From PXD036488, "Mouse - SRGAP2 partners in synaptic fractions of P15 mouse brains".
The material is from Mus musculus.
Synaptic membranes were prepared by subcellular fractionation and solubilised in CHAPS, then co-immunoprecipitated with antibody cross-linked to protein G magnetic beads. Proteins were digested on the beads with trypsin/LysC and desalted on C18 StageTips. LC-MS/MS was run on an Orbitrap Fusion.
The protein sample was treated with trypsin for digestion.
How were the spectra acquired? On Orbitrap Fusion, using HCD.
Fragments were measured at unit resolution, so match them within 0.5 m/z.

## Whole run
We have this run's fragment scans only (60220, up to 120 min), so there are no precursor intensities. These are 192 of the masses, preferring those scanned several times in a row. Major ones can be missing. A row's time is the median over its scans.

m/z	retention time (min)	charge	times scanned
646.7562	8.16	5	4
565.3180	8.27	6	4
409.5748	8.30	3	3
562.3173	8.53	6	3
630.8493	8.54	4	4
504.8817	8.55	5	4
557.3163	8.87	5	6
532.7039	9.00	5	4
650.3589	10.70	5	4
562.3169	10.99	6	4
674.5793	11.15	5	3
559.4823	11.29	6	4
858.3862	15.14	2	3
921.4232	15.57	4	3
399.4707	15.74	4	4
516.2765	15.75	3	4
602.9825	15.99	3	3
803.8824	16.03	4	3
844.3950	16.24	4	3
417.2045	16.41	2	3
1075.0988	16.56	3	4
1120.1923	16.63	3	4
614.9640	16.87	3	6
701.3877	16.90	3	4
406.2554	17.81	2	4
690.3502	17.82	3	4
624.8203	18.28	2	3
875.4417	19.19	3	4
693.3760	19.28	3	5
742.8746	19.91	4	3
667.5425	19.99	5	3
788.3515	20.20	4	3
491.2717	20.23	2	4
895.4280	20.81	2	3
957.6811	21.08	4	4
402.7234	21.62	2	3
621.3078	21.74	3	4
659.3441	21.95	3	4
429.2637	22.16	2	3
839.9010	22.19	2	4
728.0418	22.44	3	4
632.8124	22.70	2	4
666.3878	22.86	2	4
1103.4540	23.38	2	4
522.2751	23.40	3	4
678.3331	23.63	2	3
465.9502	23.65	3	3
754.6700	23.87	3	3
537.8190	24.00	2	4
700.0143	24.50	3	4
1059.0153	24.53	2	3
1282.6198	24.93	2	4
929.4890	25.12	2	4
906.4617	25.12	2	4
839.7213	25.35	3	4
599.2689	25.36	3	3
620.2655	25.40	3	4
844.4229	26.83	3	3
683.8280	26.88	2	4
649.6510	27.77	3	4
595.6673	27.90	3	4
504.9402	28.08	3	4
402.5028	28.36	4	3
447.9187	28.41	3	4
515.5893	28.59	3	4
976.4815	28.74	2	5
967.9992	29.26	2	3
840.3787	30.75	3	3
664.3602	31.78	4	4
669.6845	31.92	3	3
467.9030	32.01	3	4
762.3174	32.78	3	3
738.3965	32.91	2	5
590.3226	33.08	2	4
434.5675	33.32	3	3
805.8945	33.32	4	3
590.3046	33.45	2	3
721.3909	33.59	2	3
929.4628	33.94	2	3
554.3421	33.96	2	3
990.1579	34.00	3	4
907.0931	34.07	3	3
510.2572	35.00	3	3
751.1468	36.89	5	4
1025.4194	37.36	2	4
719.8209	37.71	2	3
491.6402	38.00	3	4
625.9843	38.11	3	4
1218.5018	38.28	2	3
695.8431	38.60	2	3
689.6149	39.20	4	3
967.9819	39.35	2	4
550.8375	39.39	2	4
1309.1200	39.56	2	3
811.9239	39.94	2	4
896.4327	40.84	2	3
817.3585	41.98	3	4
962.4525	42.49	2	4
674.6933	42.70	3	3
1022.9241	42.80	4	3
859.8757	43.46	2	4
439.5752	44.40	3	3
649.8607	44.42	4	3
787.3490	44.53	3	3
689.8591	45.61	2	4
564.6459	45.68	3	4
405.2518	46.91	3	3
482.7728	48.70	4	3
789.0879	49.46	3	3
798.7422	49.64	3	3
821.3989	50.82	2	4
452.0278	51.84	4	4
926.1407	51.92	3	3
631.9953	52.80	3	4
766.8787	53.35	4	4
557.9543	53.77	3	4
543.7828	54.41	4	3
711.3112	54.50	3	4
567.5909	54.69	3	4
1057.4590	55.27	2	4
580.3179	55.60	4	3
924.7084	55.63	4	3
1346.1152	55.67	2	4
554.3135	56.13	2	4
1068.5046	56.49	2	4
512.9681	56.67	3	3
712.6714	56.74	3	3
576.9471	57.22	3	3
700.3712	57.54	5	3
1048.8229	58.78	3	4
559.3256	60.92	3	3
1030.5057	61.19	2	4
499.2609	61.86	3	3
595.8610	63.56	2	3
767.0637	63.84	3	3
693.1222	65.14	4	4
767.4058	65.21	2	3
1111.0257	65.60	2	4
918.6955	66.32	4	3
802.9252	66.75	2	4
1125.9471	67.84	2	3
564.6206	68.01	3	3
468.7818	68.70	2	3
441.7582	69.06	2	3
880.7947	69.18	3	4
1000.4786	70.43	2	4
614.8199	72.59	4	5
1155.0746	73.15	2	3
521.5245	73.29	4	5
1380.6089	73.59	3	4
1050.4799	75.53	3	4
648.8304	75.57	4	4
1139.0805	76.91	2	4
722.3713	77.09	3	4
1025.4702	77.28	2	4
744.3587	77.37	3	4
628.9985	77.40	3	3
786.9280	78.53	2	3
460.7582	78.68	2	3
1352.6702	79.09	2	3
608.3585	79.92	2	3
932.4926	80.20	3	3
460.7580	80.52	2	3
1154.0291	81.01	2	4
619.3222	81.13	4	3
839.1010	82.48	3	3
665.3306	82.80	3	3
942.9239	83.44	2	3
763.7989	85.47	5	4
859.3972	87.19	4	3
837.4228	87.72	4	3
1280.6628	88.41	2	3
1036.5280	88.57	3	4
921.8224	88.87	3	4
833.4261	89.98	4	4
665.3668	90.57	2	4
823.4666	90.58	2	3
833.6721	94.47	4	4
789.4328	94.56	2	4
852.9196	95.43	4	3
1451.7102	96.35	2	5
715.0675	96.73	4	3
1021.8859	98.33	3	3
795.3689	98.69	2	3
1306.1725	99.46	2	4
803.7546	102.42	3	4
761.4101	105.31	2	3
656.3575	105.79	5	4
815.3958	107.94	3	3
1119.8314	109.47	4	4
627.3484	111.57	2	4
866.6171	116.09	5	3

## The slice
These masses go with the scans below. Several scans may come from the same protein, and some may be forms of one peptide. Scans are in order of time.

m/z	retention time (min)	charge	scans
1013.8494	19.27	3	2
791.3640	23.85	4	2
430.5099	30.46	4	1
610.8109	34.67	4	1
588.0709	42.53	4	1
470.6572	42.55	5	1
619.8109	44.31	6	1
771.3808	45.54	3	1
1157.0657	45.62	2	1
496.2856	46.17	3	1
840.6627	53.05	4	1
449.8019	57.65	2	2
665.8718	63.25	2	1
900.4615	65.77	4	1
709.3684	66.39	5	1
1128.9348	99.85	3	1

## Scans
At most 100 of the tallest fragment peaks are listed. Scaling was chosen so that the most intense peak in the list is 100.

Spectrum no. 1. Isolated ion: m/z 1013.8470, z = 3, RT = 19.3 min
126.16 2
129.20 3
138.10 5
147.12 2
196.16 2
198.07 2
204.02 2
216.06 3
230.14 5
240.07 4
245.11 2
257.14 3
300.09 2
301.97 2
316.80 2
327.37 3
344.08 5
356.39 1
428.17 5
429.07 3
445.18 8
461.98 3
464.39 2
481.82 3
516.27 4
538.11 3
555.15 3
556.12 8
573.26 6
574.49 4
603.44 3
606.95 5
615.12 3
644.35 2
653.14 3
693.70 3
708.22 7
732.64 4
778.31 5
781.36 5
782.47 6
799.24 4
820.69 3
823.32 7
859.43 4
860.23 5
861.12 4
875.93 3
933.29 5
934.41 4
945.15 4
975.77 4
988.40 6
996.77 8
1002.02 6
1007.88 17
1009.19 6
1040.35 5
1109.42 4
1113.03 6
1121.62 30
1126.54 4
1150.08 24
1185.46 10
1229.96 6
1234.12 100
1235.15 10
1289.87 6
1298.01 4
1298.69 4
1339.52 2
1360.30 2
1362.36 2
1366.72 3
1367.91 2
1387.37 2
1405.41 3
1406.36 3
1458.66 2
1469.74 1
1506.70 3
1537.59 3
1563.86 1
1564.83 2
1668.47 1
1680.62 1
What each peak is: y7+ 708.22 | y10++ +PPQ[Deamidated] 516.27 | y16+ 1564.83 | y22++ 1121.62 | y23++ +G 1150.08 | y24++ +A 1185.46 | y25++ +P 1234.12 | y27++ +QQ 1362.36 | b2+ +QT 230.14 | b4+ +SQ 445.18 | b5+ +Q 573.26 | b4-NH3+ 428.17 | b5-H2O+ 555.15 | b5-NH3+ 556.12 | b8-NH3+ 781.36 | precursor-H2O+++ 1007.88
Best candidate: QTSQQPAGPPAQQRPPPQGGPPQ[Deamidated]PGPGPQR, speculative, 35%; QTSQQPAGPPAQQ[Deamidated]RPPPQGGPPQPGPGPQR, speculative, 20%; QTSQQPAGPPAQ[Deamidated]QRPPPQGGPPQPGPGPQR, speculative, 15%; QTSQQPAGPPAQQRPPPQ[Deamidated]GGPPQPGPGPQR, speculative, 10%; another sequence or form, speculative, 20%
Source protein: Synapsin-1 (Syn1, O88935), if the peptide is right

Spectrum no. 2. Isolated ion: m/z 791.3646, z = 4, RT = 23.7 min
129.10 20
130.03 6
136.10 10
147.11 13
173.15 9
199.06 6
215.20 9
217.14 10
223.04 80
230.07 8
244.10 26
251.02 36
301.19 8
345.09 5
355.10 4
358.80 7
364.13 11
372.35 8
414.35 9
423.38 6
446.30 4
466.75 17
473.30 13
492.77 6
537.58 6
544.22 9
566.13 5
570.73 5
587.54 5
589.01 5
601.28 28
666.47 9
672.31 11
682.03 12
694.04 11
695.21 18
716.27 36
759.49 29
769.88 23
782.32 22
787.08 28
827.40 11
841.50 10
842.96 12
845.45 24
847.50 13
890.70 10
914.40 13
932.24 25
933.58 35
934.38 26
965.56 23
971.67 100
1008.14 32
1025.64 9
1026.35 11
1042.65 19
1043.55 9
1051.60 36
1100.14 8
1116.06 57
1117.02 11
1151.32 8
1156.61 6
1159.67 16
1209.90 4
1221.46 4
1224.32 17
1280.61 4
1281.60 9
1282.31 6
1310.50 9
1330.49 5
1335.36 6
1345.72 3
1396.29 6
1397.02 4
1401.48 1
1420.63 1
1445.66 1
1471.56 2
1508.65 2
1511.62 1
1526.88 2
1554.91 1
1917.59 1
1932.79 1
What each peak is: y1+ +K 147.11 | y2+ +P 244.10 | y3+ +K 372.35 | y4+ +T 473.30 | y5+ +A 544.22 | y6+ +G 601.28 | y6++ 301.19 | y7+ +D 716.27 | y7++ 358.80 | y8+ +E 845.45 | y8++ 423.38 | y9++ +S 466.75 | y15+++ 537.58 | y24++ 1335.36 | y24+++ 890.70 | y26+++ +IE 971.67 | b2+ +SY 251.02 | b3+ +I 364.13 | b17++ 1008.14 | b17+++ 672.31 | b18++ +S 1051.60 | b19++ +E 1116.06 | b20++ +S 1159.67 | b21++ +E 1224.32 | b22++ +D 1281.60 | b23++ +G 1310.50 | b24++ +A 1345.72 | b25++ +T 1396.29 | y1-H2O+ 129.10 | y3-NH3+ 355.10 | y8-H2O+ 827.40 | y9-H2O+ 914.40 | b18-H2O++ 1042.65 | a2+ 223.04 | a6+ 695.21 | y16++ or b14++ 841.50 | precursor-H2O++++ 787.08 | immonium Y 136.10
Best candidate: SYIETETESRERAEGFESESEDGATKPK, firm, 98%
Source protein: Ankyrin-2 (Ank2, Q8C8R3)

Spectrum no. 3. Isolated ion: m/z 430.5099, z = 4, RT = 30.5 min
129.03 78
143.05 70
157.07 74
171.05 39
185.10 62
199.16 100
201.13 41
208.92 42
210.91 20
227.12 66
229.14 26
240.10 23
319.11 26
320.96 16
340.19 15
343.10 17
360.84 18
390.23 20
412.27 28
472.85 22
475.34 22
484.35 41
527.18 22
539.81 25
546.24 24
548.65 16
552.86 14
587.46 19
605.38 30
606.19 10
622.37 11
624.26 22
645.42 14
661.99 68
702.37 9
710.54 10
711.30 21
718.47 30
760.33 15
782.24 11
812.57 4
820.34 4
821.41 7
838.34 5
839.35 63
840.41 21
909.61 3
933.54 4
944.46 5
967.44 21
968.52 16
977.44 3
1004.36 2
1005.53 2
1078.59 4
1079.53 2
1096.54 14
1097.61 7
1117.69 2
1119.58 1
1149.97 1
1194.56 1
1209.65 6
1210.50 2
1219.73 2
What each peak is: y3+ +TAK 319.11 | y4+ +A 390.23 | y5+ +H 527.18 | y6+ +P 624.26 | y7+ +S 711.30 | y8+ +A 782.24 | y9+ +G 839.35 | y10+ +K 967.44 | y10++ 484.35 | y11+ +E 1096.54 | y12+ +L 1209.65 | y13++ +L 661.99 | y14++ +L 718.47 | b2+ +VA 171.05 | b4++ +LL 199.16 | y1-H2O+ 129.03 | y9-H2O+ 821.41 | y10-H2O++ 475.34 | a2+ 143.05 | y11++ or b11++ 548.65 | y12++ or b6-H2O+ 605.38 | y9+ isotope 840.41 | y10+ isotope 968.52 | y11+ isotope 1097.61 | y12+ isotope 1210.50
Best candidate: VALLLLEKGASPHATAK, firm, 99%
Source protein: Ankyrin-2 (Ank2, Q8C8R3)

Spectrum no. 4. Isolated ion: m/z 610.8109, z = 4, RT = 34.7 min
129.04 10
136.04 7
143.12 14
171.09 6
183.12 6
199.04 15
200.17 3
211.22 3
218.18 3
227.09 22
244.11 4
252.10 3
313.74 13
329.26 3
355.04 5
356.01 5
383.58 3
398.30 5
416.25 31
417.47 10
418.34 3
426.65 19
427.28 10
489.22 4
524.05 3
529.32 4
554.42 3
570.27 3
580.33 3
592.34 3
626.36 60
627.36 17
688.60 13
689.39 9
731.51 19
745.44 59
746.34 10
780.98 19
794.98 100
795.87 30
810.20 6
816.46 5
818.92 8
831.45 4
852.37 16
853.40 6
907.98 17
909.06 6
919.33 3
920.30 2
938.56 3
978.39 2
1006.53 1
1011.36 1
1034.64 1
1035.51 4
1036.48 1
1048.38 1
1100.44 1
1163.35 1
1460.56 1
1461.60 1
What each peak is: y2+ +AK 218.18 | y4+ +PT 416.25 | y5+ +L 529.32 | y6+ +P 626.36 | y6++ 313.74 | y8+ +PE 852.37 | y15++ 818.92 | b5+ 489.22 | b9+ 919.33 | b10+ +E 1048.38 | b11+ +D 1163.35 | b14++ +RGL 745.44 | b15++ +V 794.98 | b17++ +PE 907.98 | y1-H2O+ 129.04 | y4-H2O+ 398.30 | y12+++ or y8++ 426.65 | y6+ isotope 627.36 | y8+ isotope 853.40
Best candidate: KGSSEESVDEDRGLVPEPLPTAK, firm, 99%
Source protein: Ankyrin-2 (Ank2, Q8C8R3)

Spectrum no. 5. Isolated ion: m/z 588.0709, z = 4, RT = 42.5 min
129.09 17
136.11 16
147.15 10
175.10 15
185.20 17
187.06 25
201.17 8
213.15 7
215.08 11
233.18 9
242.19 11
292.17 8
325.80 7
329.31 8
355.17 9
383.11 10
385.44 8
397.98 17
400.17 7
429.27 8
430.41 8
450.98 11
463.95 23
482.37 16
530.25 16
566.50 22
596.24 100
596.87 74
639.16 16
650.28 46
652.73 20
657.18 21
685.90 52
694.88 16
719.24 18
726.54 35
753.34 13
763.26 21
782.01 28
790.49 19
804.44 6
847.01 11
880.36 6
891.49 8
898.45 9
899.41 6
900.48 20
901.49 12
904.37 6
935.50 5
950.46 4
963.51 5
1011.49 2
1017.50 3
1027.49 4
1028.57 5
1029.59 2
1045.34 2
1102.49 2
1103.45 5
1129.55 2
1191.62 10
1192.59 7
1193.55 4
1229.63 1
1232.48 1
What each peak is: y1+ +R 175.10 | y3++ +HL 213.15 | y5+ +PQ 650.28 | y5++ 325.80 | y6+ +L 763.26 | y7+ +H 900.48 | y7++ 450.98 | y10+ +PGH 1191.62 | y10++ 596.24 | y10+++ 397.98 | y11++ +I 652.73 | y12++ +F 726.54 | y13++ +Q 790.49 | y14++ +L 847.01 | b4+ 400.17 | b6+ +EQ 657.18 | b8+ +LQ 898.45 | b9+ +F 1045.34 | b4-NH3+ 383.11 | b6-H2O+ 639.16 | b7-NH3+ 753.34 | b8-H2O+ 880.36 | b9-H2O+ 1027.49 | b9-NH3+ 1028.57 | a9+ 1017.50 | b8+ isotope 899.41 | y7+ isotope 901.49 | b9-NH3+ isotope 1029.59 | y10+ isotope 1192.59
Best candidate: QGTLEQLQFIPGHHLPQHLR, firm, 99%
Source protein: Protein shisa-7 (Shisa7, Q8C3Q5)

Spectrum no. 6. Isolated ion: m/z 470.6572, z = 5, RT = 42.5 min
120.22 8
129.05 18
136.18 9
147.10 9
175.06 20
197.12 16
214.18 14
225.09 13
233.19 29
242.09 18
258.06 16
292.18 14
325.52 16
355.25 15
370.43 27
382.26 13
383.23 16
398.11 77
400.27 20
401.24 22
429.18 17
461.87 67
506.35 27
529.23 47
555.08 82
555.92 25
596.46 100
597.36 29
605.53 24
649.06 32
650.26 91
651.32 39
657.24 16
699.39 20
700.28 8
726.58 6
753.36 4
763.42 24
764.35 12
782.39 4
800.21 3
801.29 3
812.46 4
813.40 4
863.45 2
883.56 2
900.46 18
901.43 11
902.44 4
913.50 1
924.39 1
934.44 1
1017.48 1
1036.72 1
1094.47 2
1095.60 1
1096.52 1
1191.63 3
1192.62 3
Same neutral mass as scan 5, in a different charge state and at about the same time. The peaks in common include that scan's y1+, y5+, y6+, y7+, y10+, y10++, y10+++ and y12++.
What each peak is: y1+ +R 175.06 | y5+ 650.26 | y6+ +L 763.42 | y7+ +H 900.46 | y9+ +GH 1094.47 | y10+ +P 1191.63 | y10++ 596.46 | y10+++ 398.11 | y12++ +FI 726.58 | b4+ 400.27 | b5+ +E 529.23 | b6+ +Q 657.24 | y7-NH3+ 883.56 | b4-NH3+ 383.23 | b7-NH3+ 753.36 | y6++ or b4-H2O+ 382.26 | y5+ isotope 651.32 | y6+ isotope 764.35 | y7+ isotope 901.43 | y10+ isotope 1192.62
Best candidate: QGTLEQLQFIPGHHLPQHLR, firm, 99%
Source protein: Protein shisa-7 (Shisa7, Q8C3Q5)

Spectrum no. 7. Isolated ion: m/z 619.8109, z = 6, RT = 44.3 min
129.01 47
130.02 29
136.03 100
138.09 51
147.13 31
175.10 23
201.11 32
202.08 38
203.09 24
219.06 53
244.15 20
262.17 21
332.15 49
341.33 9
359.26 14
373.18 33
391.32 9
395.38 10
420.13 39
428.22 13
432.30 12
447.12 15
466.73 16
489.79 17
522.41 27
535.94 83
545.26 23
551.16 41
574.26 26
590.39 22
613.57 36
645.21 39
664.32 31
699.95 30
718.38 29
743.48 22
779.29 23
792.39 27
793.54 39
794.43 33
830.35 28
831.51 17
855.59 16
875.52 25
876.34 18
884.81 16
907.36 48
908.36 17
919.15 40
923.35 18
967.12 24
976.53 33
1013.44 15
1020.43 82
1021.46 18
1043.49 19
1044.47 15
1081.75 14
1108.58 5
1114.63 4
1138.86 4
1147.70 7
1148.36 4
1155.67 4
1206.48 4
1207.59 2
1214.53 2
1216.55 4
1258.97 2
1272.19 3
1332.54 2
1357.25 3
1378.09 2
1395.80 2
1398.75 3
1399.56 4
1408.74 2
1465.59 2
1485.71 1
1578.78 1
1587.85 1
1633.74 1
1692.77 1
What each peak is: y1+ +K 147.13 | y3+ +PE 373.18 | y5+ +TA 545.26 | y7+ +PH 779.29 | y8+ +K 907.36 | y12+ 1398.75 | y12++ 699.95 | y13+ +S 1485.71 | y13++ 743.48 | y15++ +YT 875.52 | y16++ +S 919.15 | b7++ 359.26 | b8+ +L 830.35 | b10+ +VN 1043.49 | b10++ 522.41 | b11+ +Y 1206.48 | y1-H2O+ 129.01 | y17-H2O++ 967.12 | a2+ 201.11 | y29+++ or y19-NH3++ 1081.75 | immonium Y 136.03 | b8+ isotope 831.51 | y8+ isotope 908.36 | b10+ isotope 1044.47 | b11+ isotope 1207.59
Best candidate: VEKDSTGLVNYLTDDLNSYTSPHEKKPHTAPEK, firm, 99%
Source protein: Ankyrin-2 (Ank2, Q8C8R3)

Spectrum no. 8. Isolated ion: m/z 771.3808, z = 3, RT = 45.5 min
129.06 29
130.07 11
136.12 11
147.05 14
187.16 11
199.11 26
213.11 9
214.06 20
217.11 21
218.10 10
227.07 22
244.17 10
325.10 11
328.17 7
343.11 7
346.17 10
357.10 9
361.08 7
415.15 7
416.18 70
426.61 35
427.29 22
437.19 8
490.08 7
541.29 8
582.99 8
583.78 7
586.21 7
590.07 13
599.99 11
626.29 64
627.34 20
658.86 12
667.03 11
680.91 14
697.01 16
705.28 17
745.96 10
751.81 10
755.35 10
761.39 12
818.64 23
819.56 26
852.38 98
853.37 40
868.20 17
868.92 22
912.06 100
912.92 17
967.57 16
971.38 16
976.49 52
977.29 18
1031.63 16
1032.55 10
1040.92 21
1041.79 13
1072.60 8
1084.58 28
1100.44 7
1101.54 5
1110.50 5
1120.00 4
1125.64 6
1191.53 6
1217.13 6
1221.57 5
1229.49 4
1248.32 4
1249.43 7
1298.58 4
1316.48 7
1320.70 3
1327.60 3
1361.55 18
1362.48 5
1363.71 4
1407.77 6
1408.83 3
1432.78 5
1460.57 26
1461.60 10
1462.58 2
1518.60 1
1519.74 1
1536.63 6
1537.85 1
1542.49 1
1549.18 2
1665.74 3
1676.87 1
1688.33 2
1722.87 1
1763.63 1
Relative to scan 4, the neutral mass is about 128.09 Da lighter. The peaks in common include that scan's y2+, y4+, y6+ and y8+. Shifted by that mass: that scan's b5+ to 361.08 (b4+ here).
What each peak is: y1+ +K 147.05 | y2+ +A 218.10 | y4+ +PT 416.18 | y6+ +PL 626.29 | y7+ +E 755.35 | y8+ +P 852.38 | y13++ 697.01 | y14++ +E 761.39 | y16++ +VD 868.92 | y17++ +S 912.06 | y18++ +E 976.49 | y19++ +E 1040.92 | y20++ +S 1084.58 | b4+ 361.08 | b5+ +E 490.08 | b11+ 1191.53 | b12+ +G 1248.32 | b13+ +L 1361.55 | b14+ +V 1460.57 | y1-H2O+ 129.06 | y18-H2O++ 967.57 | b3-H2O+ 214.06 | b4-H2O+ 343.11 | y12+++ or y8++ 426.61 | y6+ isotope 627.34 | y8+ isotope 853.37 | b13+ isotope 1362.48 | b14+ isotope 1461.60
Best candidate: GSSEESVDEDRGLVPEPLPTAK, firm, 99%
Source protein: Ankyrin-2 (Ank2, Q8C8R3)

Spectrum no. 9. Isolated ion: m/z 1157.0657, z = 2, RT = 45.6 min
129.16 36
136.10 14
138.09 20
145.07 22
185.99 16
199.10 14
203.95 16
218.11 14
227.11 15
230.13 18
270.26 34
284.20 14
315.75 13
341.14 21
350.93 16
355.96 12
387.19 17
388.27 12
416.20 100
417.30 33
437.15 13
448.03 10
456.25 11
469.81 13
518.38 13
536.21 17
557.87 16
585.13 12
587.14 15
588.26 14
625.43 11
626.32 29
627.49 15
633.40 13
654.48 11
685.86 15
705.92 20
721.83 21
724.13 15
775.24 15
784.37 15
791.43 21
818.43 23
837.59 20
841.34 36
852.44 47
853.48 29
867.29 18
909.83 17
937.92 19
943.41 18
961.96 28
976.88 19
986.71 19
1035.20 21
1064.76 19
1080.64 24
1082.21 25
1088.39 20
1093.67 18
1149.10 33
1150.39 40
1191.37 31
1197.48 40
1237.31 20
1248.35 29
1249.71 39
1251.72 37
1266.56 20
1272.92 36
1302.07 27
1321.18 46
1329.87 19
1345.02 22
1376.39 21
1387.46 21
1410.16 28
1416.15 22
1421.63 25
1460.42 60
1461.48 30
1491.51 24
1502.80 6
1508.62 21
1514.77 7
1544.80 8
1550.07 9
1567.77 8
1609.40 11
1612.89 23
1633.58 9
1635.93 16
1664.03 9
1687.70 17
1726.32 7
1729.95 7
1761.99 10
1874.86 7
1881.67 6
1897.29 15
What each peak is: y2+ +AK 218.11 | y4+ +PT 416.20 | y6+ +PL 626.32 | y8+ +PE 852.44 | b2+ +GS 145.07 | b10+ 1035.20 | b11+ +R 1191.37 | b12+ +G 1248.35 | b14+ +LV 1460.42 | y1-H2O+ 129.16 | a3+ 203.95 | y4+ isotope 417.30 | y6+ isotope 627.49 | y8+ isotope 853.48 | b14+ isotope 1461.48
Best candidate: GSSEESVDEDRGLVPEPLPTAK at M+1, good, 90%
Source protein: Ankyrin-2 (Ank2, Q8C8R3)

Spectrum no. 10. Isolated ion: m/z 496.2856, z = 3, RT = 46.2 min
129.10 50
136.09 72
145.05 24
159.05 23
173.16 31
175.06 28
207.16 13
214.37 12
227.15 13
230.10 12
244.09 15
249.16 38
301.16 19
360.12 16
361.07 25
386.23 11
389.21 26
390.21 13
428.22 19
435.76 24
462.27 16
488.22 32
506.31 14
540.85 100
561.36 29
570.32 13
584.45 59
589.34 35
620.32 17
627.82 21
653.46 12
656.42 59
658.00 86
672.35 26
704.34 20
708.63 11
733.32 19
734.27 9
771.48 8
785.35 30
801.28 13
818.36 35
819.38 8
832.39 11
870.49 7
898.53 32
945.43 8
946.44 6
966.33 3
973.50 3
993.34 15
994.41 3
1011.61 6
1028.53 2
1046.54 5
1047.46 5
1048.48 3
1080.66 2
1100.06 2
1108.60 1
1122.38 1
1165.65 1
What each peak is: y1+ +R 175.06 | y3+ +PR 428.22 | y6+ +TLE 771.48 | y6++ 386.23 | y7+ +V 870.49 | y7++ 435.76 | y9+ +PI 1080.66 | y9++ 540.85 | y9+++ 361.07 | y10++ +S 584.45 | y11++ +F 658.00 | y12++ +T 708.63 | b2+ +AT 173.16 | y5-NH3+ 653.46 | b4-H2O+ 389.21 | a2+ 145.05
Best candidate: ATFSPIVTLEPRR, firm, 99%
Source protein: Ankyrin-2 (Ank2, Q8C8R3)

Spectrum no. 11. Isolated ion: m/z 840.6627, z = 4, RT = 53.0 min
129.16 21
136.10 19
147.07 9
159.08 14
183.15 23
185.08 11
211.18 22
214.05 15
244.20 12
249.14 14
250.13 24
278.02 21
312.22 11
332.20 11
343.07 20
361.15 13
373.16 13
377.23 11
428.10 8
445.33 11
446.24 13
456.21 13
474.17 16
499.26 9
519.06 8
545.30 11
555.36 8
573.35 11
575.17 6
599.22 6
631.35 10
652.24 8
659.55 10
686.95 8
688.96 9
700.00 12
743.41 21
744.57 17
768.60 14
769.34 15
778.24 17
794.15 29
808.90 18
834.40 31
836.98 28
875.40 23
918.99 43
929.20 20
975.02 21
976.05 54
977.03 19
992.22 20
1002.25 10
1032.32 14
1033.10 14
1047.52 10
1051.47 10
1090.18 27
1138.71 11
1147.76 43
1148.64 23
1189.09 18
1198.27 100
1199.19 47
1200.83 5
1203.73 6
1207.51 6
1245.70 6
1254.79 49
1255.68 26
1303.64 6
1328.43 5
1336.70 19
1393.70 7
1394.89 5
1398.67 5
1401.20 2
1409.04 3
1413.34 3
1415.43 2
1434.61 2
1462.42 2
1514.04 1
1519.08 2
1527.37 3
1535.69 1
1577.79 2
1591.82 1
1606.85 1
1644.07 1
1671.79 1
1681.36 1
What each peak is: y1+ +K 147.07 | y3+ +PE 373.16 | y5+ +TA 545.30 | y12+ 1398.67 | y12++ 700.00 | y13++ +S 743.41 | y14++ +T 794.15 | y15++ +Y 875.40 | y16++ +S 918.99 | y17++ +N 976.05 | y18+++ +L 688.96 | y19++ +D 1090.18 | y20++ +D 1147.76 | y21++ +T 1198.27 | y22++ +L 1254.79 | y22+++ 836.98 | y24+++ +NY 929.20 | b4+ 361.15 | b5+ +L 474.17 | b6+ +V 573.35 | y1-H2O+ 129.16 | y20-H2O++ 1138.71 | y21-H2O++ 1189.09 | y22-H2O++ 1245.70 | b2-H2O+ 185.08 | b4-H2O+ 343.07 | b5-H2O+ 456.21 | b6-H2O+ 555.36 | b10-NH3+ 1047.52 | a5+ 446.24 | immonium Y 136.10
Best candidate: DSTGLVNYLTDDLNSYTSPHEKKPHTAPEK at M+2, good, 90%; DSTGLVN[Deamidated]YLTDDLNSYTSPHEKKPHTAPEK at M+1, speculative, 5%
Source protein: Ankyrin-2 (Ank2, Q8C8R3)

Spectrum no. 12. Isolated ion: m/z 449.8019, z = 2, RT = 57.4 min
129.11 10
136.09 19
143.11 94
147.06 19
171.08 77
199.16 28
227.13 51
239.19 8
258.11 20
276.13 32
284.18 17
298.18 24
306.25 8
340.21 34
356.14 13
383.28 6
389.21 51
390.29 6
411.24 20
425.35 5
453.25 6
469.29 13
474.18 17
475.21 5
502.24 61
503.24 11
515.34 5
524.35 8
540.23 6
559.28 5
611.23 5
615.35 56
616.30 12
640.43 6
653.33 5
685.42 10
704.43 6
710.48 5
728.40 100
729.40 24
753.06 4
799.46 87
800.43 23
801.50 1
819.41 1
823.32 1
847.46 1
Compared with scan 3, the neutral mass is about 820.42 Da lighter. Recurring here: scan 3's b2+. Shifted by that mass: scan 3's y10+ to 147.06 (y1+ here), y11+ to 276.13 (y2+ here), y12+ to 389.21 (y3+ here).
What each peak is: y1+ +K 147.06 | y2+ +E 276.13 | y3+ +L 389.21 | y4+ +L 502.24 | y5+ +L 615.35 | y6+ +L 728.40 | y7+ +A 799.46 | b2+ +VA 171.08 | b3+ +L 284.18 | y1-H2O+ 129.11 | y2-H2O+ 258.11 | y6-H2O+ 710.48 | a2+ 143.11 | y3+ isotope 390.29 | y4+ isotope 503.24 | y5+ isotope 616.30 | y6+ isotope 729.40 | y7+ isotope 800.43
Best candidate: VALLLLEK, firm, 99%
Source protein: Ankyrin-2 (Ank2, Q8C8R3) (or a close relative)

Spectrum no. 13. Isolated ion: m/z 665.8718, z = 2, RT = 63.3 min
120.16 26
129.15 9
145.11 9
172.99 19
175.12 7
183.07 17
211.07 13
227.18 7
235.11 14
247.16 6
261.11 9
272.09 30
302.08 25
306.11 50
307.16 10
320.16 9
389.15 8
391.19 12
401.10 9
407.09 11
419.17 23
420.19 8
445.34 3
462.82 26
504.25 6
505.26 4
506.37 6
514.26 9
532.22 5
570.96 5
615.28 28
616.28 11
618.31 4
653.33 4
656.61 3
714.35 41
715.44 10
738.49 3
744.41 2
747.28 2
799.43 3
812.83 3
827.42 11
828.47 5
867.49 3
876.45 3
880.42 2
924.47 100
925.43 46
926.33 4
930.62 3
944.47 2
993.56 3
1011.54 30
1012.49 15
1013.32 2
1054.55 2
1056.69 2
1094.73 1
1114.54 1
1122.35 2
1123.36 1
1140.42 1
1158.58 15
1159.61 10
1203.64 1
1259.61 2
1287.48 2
Against scan 10, the neutral mass is about 156.11 Da lighter. Recurring here: that scan's b2+ and y1+. Shifted by that mass, divided by the ion's charge: scan 10's y3+ to 272.09 (y2+ here), y6+ to 615.28 (y5+ here), y7+ to 714.35 (y6+ here), y9+ to 924.47 (y8+ here), y9++ to 462.82 (y8++ here).
What each peak is: y1+ +R 175.12 | y2+ +P 272.09 | y3+ +E 401.10 | y4+ +L 514.26 | y5+ +T 615.28 | y6+ +V 714.35 | y7+ +I 827.42 | y8+ +P 924.47 | y8++ 462.82 | y9+ +S 1011.54 | y9++ 506.37 | y10+ +F 1158.58 | y11+ +T 1259.61 | b2+ +AT 172.99 | b3+ +F 320.16 | b4+ +S 407.09 | b5+ +P 504.25 | b9+ 930.62 | y9-H2O+ 993.56 | b3-H2O+ 302.08 | b4-H2O+ 389.15 | b8-H2O+ 799.43 | a2+ 145.11 | immonium F 120.16 | y5+ isotope 616.28 | y6+ isotope 715.44 | y7+ isotope 828.47 | y8+ isotope 925.43 | y9+ isotope 1012.49 | y10+ isotope 1159.61
Best candidate: ATFSPIVTLEPR, firm, 99%
Source protein: Ankyrin-2 (Ank2, Q8C8R3)

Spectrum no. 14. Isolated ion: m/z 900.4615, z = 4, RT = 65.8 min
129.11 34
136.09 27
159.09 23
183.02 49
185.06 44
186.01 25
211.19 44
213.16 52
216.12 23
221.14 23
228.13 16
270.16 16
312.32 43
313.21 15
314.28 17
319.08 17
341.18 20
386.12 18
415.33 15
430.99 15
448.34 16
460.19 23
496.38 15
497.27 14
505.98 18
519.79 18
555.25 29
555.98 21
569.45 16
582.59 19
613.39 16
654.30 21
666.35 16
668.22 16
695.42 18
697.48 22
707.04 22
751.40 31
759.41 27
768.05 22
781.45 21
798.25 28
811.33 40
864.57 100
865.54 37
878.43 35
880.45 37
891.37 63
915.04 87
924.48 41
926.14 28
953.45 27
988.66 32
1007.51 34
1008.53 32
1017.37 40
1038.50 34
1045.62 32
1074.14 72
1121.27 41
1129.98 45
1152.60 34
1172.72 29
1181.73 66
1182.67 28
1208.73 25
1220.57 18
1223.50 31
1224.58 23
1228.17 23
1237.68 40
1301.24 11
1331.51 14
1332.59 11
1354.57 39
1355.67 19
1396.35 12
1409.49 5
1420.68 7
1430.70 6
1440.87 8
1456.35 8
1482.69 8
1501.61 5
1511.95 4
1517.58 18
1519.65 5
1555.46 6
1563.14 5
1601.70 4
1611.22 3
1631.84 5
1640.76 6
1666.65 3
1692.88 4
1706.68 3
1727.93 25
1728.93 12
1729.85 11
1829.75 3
What each peak is: y4+ 460.19 | y8+ 953.45 | y10+ +AQ 1152.60 | y11+ +A 1223.50 | y12+ +M 1354.57 | y13+ +Y 1517.58 | y15+ +PL 1727.93 | y15++ 864.57 | y16++ +T 915.04 | y17++ +F 988.66 | y18++ +G 1017.37 | y19++ +N 1074.14 | y21++ +SQ 1181.73 | b2+ +VL 213.16 | b3+ +V 312.32 | b4++ +K 221.14 | b5+ +E 569.45 | b7+ +GA 697.48 | b8+ +N 811.33 | b9+ +I 924.48 | b10+ +N 1038.50 | b10++ 519.79 | b12+ +AQ 1237.68 | y1-H2O+ 129.11 | y2-H2O+ 228.13 | y21-H2O++ 1172.72 | b12-NH3+ 1220.57 | a2+ 185.06 | b11++ or y5-H2O+ 555.25 | y13++ or y20+++ 759.41 | immonium Y 136.09 | y11+ isotope 1224.58 | y12+ isotope 1355.67 | y15+ isotope 1728.93
Best candidate: VLVKEGANINAQSQNGFTPLYMAAQENHIDVVK, firm, 99%
Source protein: Ankyrin-2 (Ank2, Q8C8R3)

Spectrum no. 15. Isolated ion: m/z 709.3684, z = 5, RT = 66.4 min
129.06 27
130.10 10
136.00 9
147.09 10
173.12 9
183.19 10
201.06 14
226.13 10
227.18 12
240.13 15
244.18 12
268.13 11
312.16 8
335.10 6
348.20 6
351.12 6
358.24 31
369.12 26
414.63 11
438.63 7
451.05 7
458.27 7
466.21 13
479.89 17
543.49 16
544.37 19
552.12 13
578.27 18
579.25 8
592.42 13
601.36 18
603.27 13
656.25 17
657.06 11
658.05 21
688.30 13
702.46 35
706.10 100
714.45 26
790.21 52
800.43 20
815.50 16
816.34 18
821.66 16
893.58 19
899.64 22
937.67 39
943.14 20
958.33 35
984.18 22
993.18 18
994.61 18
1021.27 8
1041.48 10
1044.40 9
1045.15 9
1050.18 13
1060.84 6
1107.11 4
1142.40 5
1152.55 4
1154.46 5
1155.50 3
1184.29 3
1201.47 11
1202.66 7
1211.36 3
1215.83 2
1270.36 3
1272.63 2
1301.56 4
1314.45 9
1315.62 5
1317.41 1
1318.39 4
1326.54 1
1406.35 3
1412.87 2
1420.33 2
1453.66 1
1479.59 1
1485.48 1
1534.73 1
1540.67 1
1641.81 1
What each peak is: y1+ +K 147.09 | y3+ +ST 335.10 | y4+ +M 466.21 | y5+ +H 603.27 | y9+ 958.33 | y9++ 479.89 | y11+ +DK 1201.47 | y11++ 601.36 | y12++ +L 658.05 | y13++ +L 714.45 | y15+ +TL 1641.81 | y15++ 821.66 | y19++ 1044.40 | y23++ 1270.36 | y26+++ +LAS 937.67 | y1-H2O+ 129.06 | b3-NH3+ 268.13 | b4-NH3+ 369.12 | b6-H2O+ 578.27 | b13-NH3+ 1301.56 | b19-H2O++ 993.18 | a4+ or b7-H2O++ 358.24 | y11+ isotope 1202.66
Best candidate: QGVTPLHLASQEGHTDMVTLLLDKGANIHMSTK, firm, 99%
Source protein: Ankyrin-2 (Ank2, Q8C8R3)

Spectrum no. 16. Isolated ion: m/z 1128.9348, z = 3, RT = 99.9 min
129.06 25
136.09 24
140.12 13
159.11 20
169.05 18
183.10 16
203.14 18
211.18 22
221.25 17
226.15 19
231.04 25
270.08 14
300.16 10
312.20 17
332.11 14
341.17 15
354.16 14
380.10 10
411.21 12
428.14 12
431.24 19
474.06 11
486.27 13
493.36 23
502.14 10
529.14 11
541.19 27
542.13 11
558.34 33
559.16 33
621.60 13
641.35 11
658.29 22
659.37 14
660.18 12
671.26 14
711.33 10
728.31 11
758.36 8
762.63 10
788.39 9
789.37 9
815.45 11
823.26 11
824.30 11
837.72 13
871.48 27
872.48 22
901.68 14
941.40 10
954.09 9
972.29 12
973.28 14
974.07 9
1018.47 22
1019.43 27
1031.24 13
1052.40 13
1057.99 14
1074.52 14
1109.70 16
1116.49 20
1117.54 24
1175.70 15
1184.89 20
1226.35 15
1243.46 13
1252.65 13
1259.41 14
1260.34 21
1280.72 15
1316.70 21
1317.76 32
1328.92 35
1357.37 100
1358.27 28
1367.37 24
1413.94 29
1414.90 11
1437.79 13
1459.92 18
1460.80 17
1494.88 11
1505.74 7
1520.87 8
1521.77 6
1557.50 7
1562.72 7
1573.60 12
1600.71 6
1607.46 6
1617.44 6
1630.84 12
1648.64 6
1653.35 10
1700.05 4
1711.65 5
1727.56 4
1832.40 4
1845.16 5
What each peak is: y8+ 871.48 | y9+ +F 1018.47 | y10+ +V 1117.54 | y10++ 559.16 | y12+ +QA 1316.70 | y15+ +SQV 1630.84 | y20++ 1052.40 | y26++ 1328.92 | y27++ +G 1357.37 | y28++ +I 1413.94 | b5+ 558.34 | b6+ +I 671.26 | b7+ +G 728.31 | b4-NH3+ 428.14 | b5-NH3+ 541.19 | a13+ 1252.65 | b5-NH3+ isotope 542.13
Best candidate: QDSNLIGPEGGVLSSTVVSQVQAVFPEGALTKR at M+1, good, 90%
Source protein: Ankyrin-2 (Ank2, Q8C8R3)

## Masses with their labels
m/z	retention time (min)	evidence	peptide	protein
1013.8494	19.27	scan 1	QTSQQPAGPPAQQRPPPQGGPPQ[Deamidated]PGPGPQR (only a guess)	Syn1, if the peptide is right
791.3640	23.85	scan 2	SYIETETESRERAEGFESESEDGATKPK	Ank2
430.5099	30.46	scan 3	VALLLLEKGASPHATAK	Ank2
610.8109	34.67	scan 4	KGSSEESVDEDRGLVPEPLPTAK	Ank2
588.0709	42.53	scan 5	QGTLEQLQFIPGHHLPQHLR	Shisa7
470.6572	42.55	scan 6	QGTLEQLQFIPGHHLPQHLR	Shisa7
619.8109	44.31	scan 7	VEKDSTGLVNYLTDDLNSYTSPHEKKPHTAPEK	Ank2
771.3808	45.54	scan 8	GSSEESVDEDRGLVPEPLPTAK	Ank2
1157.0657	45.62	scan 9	GSSEESVDEDRGLVPEPLPTAK at M+1	Ank2
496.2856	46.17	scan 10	ATFSPIVTLEPRR	Ank2
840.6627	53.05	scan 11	DSTGLVNYLTDDLNSYTSPHEKKPHTAPEK at M+2	Ank2
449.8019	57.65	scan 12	VALLLLEK	Ank2 (or a close relative)
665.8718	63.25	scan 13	ATFSPIVTLEPR	Ank2
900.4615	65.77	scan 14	VLVKEGANINAQSQNGFTPLYMAAQENHIDVVK	Ank2
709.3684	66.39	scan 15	QGVTPLHLASQEGHTDMVTLLLDKGANIHMSTK	Ank2
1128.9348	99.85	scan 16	QDSNLIGPEGGVLSSTVVSQVQAVFPEGALTKR at M+1	Ank2

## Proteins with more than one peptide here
- Scans 2, 3, 4, 7, 8, 9, 10, 11, 12, 13, 14, 15 and 16: 12 peptides of Ankyrin-2 (Ank2, Q8C8R3). These scans cover residues 115-147, 611-627, 661-693, 1126-1158, 1181-1193, 1595-1627, 1697-1719 and 3362-3389 of its 3898 residues. 1 of the peptides could also come from a close relative.